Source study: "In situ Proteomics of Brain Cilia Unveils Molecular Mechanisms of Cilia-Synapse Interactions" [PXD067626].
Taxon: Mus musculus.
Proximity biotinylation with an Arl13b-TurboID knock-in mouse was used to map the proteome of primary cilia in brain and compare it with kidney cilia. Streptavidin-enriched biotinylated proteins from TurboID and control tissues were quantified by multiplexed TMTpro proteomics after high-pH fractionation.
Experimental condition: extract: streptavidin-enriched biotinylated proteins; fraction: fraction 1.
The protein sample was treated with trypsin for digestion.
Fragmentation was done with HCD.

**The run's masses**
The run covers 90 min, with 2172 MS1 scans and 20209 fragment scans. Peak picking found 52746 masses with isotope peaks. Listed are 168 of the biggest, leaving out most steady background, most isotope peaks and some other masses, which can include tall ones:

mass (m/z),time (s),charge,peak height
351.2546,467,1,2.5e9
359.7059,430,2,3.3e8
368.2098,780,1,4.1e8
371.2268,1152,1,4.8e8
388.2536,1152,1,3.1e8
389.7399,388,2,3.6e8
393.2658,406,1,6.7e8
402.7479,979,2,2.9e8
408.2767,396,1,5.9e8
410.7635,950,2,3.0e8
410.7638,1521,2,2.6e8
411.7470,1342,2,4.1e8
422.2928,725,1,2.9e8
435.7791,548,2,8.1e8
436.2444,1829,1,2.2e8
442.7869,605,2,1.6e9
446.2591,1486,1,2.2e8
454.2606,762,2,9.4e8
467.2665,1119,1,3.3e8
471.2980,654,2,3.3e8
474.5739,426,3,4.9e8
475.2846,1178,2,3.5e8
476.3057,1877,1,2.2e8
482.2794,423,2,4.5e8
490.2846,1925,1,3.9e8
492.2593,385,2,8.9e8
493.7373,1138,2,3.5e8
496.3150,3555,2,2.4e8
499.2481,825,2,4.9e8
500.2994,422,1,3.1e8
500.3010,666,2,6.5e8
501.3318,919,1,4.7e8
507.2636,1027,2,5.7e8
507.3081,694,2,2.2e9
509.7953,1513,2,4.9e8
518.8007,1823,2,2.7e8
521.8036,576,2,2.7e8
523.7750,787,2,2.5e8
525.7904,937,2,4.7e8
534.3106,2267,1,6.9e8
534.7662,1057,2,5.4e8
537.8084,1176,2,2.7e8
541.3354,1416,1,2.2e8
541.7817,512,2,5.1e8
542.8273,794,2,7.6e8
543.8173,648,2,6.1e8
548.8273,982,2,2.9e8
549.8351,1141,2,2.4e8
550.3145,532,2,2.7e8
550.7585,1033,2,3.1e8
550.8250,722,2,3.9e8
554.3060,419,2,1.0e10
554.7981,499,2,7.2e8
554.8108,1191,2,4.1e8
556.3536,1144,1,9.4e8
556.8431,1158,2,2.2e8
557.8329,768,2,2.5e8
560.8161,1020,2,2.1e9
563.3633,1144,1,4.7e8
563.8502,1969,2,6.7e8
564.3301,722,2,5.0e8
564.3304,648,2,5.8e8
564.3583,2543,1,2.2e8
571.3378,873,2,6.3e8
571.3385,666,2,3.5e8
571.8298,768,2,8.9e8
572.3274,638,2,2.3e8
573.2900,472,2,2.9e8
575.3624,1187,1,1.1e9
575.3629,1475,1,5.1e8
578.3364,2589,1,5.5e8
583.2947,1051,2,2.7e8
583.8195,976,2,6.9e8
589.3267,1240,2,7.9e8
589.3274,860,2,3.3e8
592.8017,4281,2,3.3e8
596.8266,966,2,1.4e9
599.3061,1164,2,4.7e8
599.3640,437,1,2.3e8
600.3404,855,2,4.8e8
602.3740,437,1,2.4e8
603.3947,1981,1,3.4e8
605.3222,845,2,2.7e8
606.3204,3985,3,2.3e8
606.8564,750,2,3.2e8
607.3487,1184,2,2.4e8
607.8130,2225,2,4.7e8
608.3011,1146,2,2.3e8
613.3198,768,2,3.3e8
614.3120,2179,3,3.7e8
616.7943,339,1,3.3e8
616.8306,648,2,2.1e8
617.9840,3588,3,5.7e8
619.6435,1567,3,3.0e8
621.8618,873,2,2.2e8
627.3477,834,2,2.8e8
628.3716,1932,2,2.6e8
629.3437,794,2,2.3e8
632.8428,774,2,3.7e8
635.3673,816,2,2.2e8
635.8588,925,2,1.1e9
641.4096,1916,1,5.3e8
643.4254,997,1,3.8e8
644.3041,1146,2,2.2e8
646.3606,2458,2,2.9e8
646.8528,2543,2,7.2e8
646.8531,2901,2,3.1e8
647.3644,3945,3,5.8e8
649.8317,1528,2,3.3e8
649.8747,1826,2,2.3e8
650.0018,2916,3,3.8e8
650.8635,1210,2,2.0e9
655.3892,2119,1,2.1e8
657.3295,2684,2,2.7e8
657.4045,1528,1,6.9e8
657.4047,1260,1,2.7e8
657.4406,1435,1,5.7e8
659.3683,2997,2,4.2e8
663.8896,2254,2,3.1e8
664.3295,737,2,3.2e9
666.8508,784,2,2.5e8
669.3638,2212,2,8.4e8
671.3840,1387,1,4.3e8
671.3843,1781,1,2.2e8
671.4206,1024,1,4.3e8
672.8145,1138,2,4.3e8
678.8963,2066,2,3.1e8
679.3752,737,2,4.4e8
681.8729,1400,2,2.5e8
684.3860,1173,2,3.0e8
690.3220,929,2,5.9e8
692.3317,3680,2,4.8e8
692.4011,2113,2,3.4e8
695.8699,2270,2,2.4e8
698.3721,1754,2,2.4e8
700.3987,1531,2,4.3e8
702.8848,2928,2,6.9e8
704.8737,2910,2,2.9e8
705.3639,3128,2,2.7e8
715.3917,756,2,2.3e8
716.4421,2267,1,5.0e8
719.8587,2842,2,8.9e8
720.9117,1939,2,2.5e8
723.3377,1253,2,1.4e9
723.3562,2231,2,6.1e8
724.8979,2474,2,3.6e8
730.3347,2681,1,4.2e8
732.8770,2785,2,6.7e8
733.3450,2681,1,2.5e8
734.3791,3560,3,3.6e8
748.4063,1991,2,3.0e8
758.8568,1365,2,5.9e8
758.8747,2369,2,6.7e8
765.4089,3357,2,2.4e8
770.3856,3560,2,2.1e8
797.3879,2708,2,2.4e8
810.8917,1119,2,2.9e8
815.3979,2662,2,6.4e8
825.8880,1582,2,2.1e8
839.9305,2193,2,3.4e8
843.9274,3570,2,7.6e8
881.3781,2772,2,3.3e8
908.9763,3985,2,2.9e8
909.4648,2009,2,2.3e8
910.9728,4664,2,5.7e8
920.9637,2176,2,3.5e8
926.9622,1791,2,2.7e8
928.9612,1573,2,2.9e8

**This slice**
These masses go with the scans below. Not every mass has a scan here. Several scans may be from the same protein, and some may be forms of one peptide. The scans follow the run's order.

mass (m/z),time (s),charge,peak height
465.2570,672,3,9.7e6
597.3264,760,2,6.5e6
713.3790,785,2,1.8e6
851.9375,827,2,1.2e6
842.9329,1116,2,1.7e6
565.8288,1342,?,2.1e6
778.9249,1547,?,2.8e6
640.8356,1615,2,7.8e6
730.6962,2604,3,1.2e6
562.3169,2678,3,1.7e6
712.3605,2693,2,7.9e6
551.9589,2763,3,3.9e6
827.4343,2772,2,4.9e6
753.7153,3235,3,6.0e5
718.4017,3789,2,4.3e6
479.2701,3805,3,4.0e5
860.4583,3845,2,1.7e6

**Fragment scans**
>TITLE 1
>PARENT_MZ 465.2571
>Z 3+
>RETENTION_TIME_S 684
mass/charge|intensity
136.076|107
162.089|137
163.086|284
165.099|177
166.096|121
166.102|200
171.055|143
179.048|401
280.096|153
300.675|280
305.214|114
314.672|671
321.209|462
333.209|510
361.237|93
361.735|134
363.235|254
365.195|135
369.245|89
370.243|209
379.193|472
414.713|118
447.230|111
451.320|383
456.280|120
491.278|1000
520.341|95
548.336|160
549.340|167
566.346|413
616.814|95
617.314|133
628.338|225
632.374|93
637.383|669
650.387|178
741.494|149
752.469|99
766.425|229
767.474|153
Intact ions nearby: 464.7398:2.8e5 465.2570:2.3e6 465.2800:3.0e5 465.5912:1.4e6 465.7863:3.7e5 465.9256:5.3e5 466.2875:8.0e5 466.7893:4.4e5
Ranked matches:
* [+304.2071]-ADHEADK[+304.2071] [very strong, 99%]
Source protein: Rho-associated protein kinase 2 (Rock2, P70336)
Marked peaks: 451.32: y(1), 566.35: y(2), 637.38: y(3), 766.43: y(4), 491.28: b(2), 628.34: b(3), 314.67: b(3)^2, 379.19: b(4)^2, 414.71: b(5)^2, 548.34: y(2)-H2O, 305.21: tag ion

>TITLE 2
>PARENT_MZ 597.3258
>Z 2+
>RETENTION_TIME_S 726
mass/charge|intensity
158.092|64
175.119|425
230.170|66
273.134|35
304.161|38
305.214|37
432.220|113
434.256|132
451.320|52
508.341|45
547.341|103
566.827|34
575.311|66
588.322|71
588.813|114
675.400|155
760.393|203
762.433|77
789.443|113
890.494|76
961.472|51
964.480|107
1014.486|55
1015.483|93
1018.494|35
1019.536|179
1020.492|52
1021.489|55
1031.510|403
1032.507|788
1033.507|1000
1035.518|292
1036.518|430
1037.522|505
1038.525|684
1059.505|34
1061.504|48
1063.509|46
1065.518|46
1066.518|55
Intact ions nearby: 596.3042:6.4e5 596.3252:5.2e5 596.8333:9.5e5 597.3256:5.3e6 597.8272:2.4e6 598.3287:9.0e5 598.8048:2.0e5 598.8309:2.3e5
Ranked matches:
* [+304.2071]-ELQNTER [very strong, 99%]
Source protein: Regulator of nonsense transcripts 2 (Upf2, A2AT37)
Marked peaks: 175.12: y(1), 304.16: y(2), 760.39: y(6), 434.26: b(1), 547.34: b(2), 675.40: b(3), 789.44: b(4), 890.49: b(5), 1019.54: b(6), 158.09: y(1)-NH3, 588.32: precursor-H2O^2, 588.81: precursor-NH3^2, 305.21: tag ion

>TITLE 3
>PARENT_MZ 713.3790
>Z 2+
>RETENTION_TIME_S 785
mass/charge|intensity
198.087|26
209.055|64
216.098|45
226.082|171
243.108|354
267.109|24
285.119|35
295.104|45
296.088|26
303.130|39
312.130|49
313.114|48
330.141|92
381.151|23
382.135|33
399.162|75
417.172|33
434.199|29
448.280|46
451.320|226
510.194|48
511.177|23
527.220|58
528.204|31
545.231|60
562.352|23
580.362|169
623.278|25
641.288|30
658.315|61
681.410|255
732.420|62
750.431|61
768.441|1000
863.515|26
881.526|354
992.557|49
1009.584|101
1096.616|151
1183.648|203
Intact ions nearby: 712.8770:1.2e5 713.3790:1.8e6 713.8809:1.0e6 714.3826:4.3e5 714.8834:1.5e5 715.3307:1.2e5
Ranked matches:
* NQSSQISTEK[+304.2071] [very strong, 99%]
Source protein: Rho-associated protein kinase 2 (Rock2, P70336)
Marked peaks: 451.32: y(1), 580.36: y(2), 681.41: y(3), 768.44: y(4), 881.53: y(5), 1009.58: y(6), 1096.62: y(7), 1183.65: y(8), 243.11: b(2), 330.14: b(3), 417.17: b(4), 545.23: b(5), 658.32: b(6), 562.35: y(2)-H2O, 750.43: y(4)-H2O, 863.52: y(5)-H2O, 992.56: y(6)-NH3, 226.08: b(2)-NH3, 312.13: b(3)-H2O, 313.11: b(3)-NH3, 399.16: b(4)-H2O, 527.22: b(5)-H2O, 528.20: b(5)-NH3, 641.29: b(6)-NH3, 198.09: int(QS-H2O), 216.10: int(QS), 285.12: int(QSS-H2O), 303.13: int(QSS)

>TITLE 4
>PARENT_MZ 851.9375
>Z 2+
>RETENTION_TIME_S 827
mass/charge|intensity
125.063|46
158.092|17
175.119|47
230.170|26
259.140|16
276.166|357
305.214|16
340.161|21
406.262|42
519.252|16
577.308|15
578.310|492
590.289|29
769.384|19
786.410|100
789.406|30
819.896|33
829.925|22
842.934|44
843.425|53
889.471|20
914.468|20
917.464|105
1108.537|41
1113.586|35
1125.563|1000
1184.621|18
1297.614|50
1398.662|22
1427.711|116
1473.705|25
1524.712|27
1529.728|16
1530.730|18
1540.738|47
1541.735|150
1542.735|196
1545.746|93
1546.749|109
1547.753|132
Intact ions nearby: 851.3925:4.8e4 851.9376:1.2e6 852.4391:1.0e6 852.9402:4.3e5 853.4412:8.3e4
Ranked matches:
* [+304.2071]-TGDPNQPVAQDTR [very strong, 99%]
Source protein: Neuroligin 4-like (Nlgn4l, B0F2B4)
Marked peaks: 175.12: y(1), 276.17: y(2), 519.25: y(4), 590.29: y(5), 786.41: y(7), 914.47: y(8), 1125.56: y(10), 1297.61: y(12), 406.26: b(1), 578.31: b(3), 789.41: b(5), 917.46: b(6), 1113.59: b(8), 1184.62: b(9), 1427.71: b(11), 158.09: y(1)-NH3, 259.14: y(2)-NH3, 769.38: y(7)-NH3, 1108.54: y(10)-NH3, 889.47: a(6), 842.93: precursor-H2O^2, 843.43: precursor-NH3^2, 340.16: int(PNQ), 305.21: tag ion

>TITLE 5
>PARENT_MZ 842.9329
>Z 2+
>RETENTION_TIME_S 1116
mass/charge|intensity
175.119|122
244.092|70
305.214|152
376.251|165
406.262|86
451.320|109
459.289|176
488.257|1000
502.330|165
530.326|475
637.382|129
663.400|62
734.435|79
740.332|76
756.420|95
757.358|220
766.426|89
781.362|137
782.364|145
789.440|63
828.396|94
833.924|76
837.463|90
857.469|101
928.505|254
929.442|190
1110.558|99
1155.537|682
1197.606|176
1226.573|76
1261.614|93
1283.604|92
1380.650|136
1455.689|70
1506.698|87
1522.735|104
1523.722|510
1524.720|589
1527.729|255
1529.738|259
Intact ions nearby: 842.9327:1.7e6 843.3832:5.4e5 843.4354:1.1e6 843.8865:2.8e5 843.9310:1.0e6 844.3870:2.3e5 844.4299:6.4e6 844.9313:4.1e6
Ranked matches:
* [+304.2071]-PGAPETAPGDGAGAGR [very strong, 99%]
Source protein: a variant or close relative of Rho-associated protein kinase 2 (Rock2, P70336)
Marked peaks: 175.12: y(1), 488.26: y(6), 757.36: y(9), 828.40: y(10), 929.44: y(11), 1155.54: y(13), 1226.57: y(14), 1283.60: y(15), 459.29: b(2), 530.33: b(3), 756.42: b(5), 857.47: b(6), 928.51: b(7), 1197.61: b(10), 740.33: y(9)-NH3, 502.33: a(3), 833.92: precursor-H2O^2, 244.09: int(DGA), 305.21: tag ion

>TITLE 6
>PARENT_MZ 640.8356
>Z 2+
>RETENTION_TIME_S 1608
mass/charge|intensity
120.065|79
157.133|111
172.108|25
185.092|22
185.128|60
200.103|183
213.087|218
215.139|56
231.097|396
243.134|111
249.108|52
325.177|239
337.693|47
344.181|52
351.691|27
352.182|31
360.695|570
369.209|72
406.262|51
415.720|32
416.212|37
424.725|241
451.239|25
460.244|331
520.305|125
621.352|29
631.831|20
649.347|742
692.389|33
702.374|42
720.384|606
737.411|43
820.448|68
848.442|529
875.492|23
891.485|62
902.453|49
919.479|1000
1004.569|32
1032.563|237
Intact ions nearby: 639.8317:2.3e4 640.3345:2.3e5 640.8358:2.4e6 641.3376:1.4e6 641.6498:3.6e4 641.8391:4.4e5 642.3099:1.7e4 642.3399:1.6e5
Ranked matches:
* [+304.2071]-TNEAQAIET [very strong, 99%]
Source protein: Ubiquitin-conjugating enzyme E2 N (Ube2n, P61089)
Marked peaks: 120.07: y(1), 249.11: y(2), 406.26: b(1), 520.31: b(2), 649.35: b(3), 720.38: b(4), 848.44: b(5), 919.48: b(6), 1032.56: b(7), 231.10: y(2)-H2O, 344.18: y(3)-H2O, 702.37: b(4)-H2O, 902.45: b(6)-NH3, 621.35: a(3), 692.39: a(4), 820.45: a(5), 891.49: a(6), 1004.57: a(7), 631.83: precursor-H2O^2, 157.13: int(AI-CO), 172.11: int(AQ-CO), 185.13: int(AI), 200.10: int(AQ), 215.14: int(IE-CO), 243.13: int(IE)

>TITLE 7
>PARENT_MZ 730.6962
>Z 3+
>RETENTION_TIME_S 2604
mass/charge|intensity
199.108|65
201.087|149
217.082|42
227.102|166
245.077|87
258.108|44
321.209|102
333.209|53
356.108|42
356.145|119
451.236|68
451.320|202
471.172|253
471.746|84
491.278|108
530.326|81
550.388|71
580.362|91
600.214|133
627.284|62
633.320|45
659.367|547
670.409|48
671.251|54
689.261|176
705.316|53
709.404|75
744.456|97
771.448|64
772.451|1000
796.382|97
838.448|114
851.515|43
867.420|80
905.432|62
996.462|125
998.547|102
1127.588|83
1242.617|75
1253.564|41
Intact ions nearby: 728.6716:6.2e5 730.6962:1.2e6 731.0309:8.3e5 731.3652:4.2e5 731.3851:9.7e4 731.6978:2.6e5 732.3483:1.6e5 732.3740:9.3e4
Ranked matches:
* [+304.2071]-C[+57.0215]TTEAEQEVEEEK[+304.2071] [very strong, 99%]
Source protein: RELT-like protein 1 (Rell1, Q8K2J7)
Marked peaks: 451.32: y(1), 580.36: y(2), 709.40: y(3), 838.45: y(4), 796.38: b(4), 867.42: b(5), 996.46: b(6), 1253.56: b(8)

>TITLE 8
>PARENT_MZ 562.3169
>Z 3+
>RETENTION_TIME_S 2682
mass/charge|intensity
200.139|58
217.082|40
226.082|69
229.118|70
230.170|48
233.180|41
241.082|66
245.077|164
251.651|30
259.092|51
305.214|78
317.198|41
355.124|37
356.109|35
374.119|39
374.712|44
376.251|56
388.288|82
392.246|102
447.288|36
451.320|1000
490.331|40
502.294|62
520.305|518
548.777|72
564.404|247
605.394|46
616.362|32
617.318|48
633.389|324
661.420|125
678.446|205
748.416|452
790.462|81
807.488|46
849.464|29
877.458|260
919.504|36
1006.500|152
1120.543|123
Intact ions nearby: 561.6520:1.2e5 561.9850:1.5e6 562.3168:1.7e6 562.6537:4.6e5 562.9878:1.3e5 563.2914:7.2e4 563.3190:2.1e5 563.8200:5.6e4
Ranked matches:
* [+304.2071]-SQLDEENLK[+304.2071] with an M+1 precursor [very strong, 99%]
Source protein: Serine/threonine-protein kinase SIK3 (Sik3, Q6P4S6)
Marked peaks: 451.32: y(1), 564.40: y(2), 678.45: y(3), 807.49: y(4), 392.25: b(1), 520.31: b(2), 633.39: b(3), 748.42: b(4), 877.46: b(5), 1006.50: b(6), 1120.54: b(7), 661.42: y(3)-NH3, 790.46: y(4)-NH3, 919.50: y(5)-NH3, 502.29: b(2)-H2O, 616.36: b(3)-NH3, 605.39: a(3), 849.46: a(5), 217.08: int(DE-CO), 229.12: int(LD), 241.08: int(EE-H2O), 245.08: int(DE), 259.09: int(EE), 356.11: int(DEE-H2O), 374.12: int(DEE), 305.21: tag ion

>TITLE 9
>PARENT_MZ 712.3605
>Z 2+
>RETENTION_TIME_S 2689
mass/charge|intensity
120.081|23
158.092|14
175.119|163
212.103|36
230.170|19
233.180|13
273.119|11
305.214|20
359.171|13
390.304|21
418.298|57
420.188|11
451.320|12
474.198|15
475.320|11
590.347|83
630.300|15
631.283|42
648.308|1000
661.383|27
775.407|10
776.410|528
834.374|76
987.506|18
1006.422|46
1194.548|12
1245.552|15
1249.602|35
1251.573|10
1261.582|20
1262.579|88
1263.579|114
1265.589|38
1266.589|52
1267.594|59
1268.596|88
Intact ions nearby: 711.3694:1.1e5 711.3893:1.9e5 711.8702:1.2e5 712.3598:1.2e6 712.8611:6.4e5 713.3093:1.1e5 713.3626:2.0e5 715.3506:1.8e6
Ranked matches:
* [+304.2071]-LGDADPNFDR [very strong, 99%]
Source protein: Serine/threonine-protein kinase SIK3 (Sik3, Q6P4S6)
Marked peaks: 175.12: y(1), 648.31: y(5), 834.37: y(7), 1006.42: y(9), 418.30: b(1), 475.32: b(2), 590.35: b(3), 661.38: b(4), 776.41: b(5), 987.51: b(7), 1249.60: b(9), 158.09: y(1)-NH3, 273.12: y(2)-NH3, 420.19: y(3)-NH3, 630.30: y(5)-H2O, 631.28: y(5)-NH3, 390.30: a(1), 212.10: int(PN), 359.17: int(PNF), 474.20: int(DPNF), 120.08: imm(F), 305.21: tag ion

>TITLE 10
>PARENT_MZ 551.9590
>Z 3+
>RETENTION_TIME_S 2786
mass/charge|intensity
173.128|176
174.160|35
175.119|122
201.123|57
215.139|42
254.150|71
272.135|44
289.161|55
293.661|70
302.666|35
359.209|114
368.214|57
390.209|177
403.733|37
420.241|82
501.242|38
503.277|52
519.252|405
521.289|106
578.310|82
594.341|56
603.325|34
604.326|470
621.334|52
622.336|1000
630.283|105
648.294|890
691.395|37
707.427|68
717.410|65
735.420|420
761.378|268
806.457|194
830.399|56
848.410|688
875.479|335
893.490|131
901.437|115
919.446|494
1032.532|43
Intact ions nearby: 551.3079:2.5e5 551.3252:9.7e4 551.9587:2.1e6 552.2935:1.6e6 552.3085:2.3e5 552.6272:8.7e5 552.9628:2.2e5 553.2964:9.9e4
Ranked matches:
* [+304.2071]-DTTIASLEETNR [very strong, 99%]
Source protein: Rho-associated protein kinase 2 (Rock2, P70336)
Marked peaks: 175.12: y(1), 289.16: y(2), 390.21: y(3), 519.25: y(4), 648.29: y(5), 761.38: y(6), 848.41: y(7), 919.45: y(8), 1032.53: y(9), 420.24: b(1), 521.29: b(2), 622.34: b(3), 735.42: b(4), 806.46: b(5), 893.49: b(6), 272.14: y(2)-NH3, 501.24: y(4)-H2O, 630.28: y(5)-H2O, 830.40: y(7)-H2O, 901.44: y(8)-H2O, 503.28: b(2)-H2O, 604.33: b(3)-H2O, 717.41: b(4)-H2O, 875.48: b(6)-H2O, 594.34: a(3), 707.43: a(4), 173.13: int(SL-CO), 201.12: int(SL), 215.14: int(TI)

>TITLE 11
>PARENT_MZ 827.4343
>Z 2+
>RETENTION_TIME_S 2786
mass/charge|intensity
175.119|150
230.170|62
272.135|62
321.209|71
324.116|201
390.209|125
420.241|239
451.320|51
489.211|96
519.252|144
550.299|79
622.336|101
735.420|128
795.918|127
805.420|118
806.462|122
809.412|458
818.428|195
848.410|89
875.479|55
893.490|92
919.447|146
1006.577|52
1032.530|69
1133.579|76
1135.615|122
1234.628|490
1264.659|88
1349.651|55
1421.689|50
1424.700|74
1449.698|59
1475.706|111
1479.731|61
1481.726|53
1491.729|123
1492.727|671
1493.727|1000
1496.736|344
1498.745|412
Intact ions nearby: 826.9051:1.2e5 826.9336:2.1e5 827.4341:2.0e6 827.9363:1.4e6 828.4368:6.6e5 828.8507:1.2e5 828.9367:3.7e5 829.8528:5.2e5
The same neutral mass as scan 10, in a different charge state and at about the same time. The peaks in common include that scan's b(5), b(6), y(1), y(3), y(4), y(7), y(8) and y(9).
Ranked matches:
* [+304.2071]-DTTIASLEETNR [very strong, 99%]
Source protein: Rho-associated protein kinase 2 (Rock2, P70336)
Marked peaks: 175.12: y(1), 390.21: y(3), 519.25: y(4), 848.41: y(7), 919.45: y(8), 1032.53: y(9), 1133.58: y(10), 1234.63: y(11), 420.24: b(1), 622.34: b(3), 735.42: b(4), 806.46: b(5), 893.49: b(6), 1006.58: b(7), 1135.62: b(8), 1264.66: b(9), 272.14: y(2)-NH3, 875.48: b(6)-H2O, 818.43: precursor-H2O^2

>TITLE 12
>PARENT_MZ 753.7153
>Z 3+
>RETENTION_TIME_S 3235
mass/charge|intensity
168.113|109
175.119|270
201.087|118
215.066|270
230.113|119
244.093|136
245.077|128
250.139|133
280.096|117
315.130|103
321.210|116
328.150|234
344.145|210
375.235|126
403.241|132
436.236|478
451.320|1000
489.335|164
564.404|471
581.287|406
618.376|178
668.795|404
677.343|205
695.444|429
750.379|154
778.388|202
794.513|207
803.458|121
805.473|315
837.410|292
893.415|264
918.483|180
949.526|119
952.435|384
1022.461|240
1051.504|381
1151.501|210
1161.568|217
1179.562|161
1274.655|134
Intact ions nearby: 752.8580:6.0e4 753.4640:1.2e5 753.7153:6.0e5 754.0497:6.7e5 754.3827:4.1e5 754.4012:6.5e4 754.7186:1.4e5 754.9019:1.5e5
Ranked matches:
* [+304.2071]-ENETDEENAEVMIK[+304.2071] [very strong, 99%]
Source protein: Regulator of nonsense transcripts 2 (Upf2, A2AT37)
Marked peaks: 451.32: y(1), 564.40: y(2), 695.44: y(3), 794.51: y(4), 677.34: b(3), 778.39: b(4), 893.42: b(5), 1022.46: b(6), 1151.50: b(7), 315.13: int(ENA)

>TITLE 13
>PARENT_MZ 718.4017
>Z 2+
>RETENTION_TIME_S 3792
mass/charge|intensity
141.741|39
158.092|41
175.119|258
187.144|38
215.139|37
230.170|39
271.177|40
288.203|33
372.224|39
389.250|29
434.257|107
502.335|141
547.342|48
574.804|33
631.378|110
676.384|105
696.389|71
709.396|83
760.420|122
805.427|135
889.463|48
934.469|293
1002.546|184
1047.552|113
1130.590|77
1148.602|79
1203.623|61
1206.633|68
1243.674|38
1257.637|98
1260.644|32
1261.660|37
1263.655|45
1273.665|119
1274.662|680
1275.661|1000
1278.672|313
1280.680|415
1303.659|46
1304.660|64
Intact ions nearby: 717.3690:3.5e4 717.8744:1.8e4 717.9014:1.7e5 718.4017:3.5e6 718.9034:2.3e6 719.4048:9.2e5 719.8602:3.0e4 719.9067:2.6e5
Ranked matches:
* [+304.2071]-ELEEEITLR [very strong, 99%]
Source protein: Rho-associated protein kinase 2 (Rock2, P70336)
Marked peaks: 175.12: y(1), 288.20: y(2), 389.25: y(3), 502.34: y(4), 631.38: y(5), 760.42: y(6), 889.46: y(7), 1002.55: y(8), 434.26: b(1), 547.34: b(2), 676.38: b(3), 805.43: b(4), 934.47: b(5), 1047.55: b(6), 1148.60: b(7), 158.09: y(1)-NH3, 271.18: y(2)-NH3, 372.22: y(3)-NH3, 1130.59: b(7)-H2O, 1243.67: b(8)-H2O, 709.40: precursor-H2O^2, 187.14: int(IT-CO), 215.14: int(IT)

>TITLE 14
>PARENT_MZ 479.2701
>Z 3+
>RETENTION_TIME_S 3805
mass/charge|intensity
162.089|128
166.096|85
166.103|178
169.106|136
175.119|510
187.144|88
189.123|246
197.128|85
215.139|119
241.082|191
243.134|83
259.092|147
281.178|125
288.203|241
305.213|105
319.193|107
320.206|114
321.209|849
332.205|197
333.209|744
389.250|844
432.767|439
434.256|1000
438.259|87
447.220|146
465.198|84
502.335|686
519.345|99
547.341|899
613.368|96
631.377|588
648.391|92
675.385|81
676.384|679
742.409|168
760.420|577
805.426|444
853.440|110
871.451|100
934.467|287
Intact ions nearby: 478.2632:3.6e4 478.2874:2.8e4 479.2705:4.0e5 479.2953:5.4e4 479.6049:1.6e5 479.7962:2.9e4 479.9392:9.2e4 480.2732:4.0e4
Same neutral mass as scan 13, in a different charge state and at about the same time. Shared peaks include scan 13's b(4), b(5), y(1), y(2), y(3), y(4), y(5) and y(6).
Ranked matches:
* [+304.2071]-ELEEEITLR [very strong, 99%]
Source protein: Rho-associated protein kinase 2 (Rock2, P70336)
Marked peaks: 175.12: y(1), 288.20: y(2), 389.25: y(3), 502.34: y(4), 631.38: y(5), 760.42: y(6), 434.26: b(1), 547.34: b(2), 676.38: b(3), 805.43: b(4), 934.47: b(5), 613.37: y(5)-H2O, 742.41: y(6)-H2O, 871.45: y(7)-H2O, 519.35: a(2), 648.39: a(3), 187.14: int(IT-CO), 197.13: int(IT-H2O), 215.14: int(IT), 241.08: int(EE-H2O), 243.13: int(LE), 259.09: int(EE), 305.21: tag ion

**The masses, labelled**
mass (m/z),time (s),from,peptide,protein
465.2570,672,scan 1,[+304.2071]-ADHEADK[+304.2071],Rock2
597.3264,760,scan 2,[+304.2071]-ELQNTER,Upf2
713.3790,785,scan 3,NQSSQISTEK[+304.2071],Rock2
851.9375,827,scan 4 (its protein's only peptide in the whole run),[+304.2071]-TGDPNQPVAQDTR,Nlgn4l (rests on one peptide)
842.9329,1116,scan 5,[+304.2071]-PGAPETAPGDGAGAGR,a variant or close relative of Rock2
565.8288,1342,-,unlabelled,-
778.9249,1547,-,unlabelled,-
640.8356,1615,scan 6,[+304.2071]-TNEAQAIET,Ube2n
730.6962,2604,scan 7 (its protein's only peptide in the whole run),[+304.2071]-C[+57.0215]TTEAEQEVEEEK[+304.2071],Rell1 (rests on one peptide)
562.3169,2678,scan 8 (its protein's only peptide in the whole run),[+304.2071]-SQLDEENLK[+304.2071] with an M+1 precursor,Sik3 (rests on one peptide)
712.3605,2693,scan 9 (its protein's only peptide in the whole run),[+304.2071]-LGDADPNFDR,Sik3 (rests on one peptide)
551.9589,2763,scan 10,[+304.2071]-DTTIASLEETNR,Rock2
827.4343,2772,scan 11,[+304.2071]-DTTIASLEETNR,Rock2
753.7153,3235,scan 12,[+304.2071]-ENETDEENAEVMIK[+304.2071],Upf2
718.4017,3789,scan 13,[+304.2071]-ELEEEITLR,Rock2
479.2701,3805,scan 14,[+304.2071]-ELEEEITLR,Rock2
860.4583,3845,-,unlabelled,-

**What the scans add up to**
- Scans 1, 3, 5, 10, 11, 13 and 14: 5 peptides of Rho-associated protein kinase 2 (Rock2, P70336) or of its close relatives.
- Scans 2 and 12: 2 peptides of Regulator of nonsense transcripts 2 (Upf2, A2AT37). These scans cover residues 372-378 and 1082-1095 of its 1269 residues.
- Scans 8 and 9: 2 peptides of Serine/threonine-protein kinase SIK3 (Sik3, Q6P4S6). These scans cover residues 100-108 and 319-328 of its 1369 residues.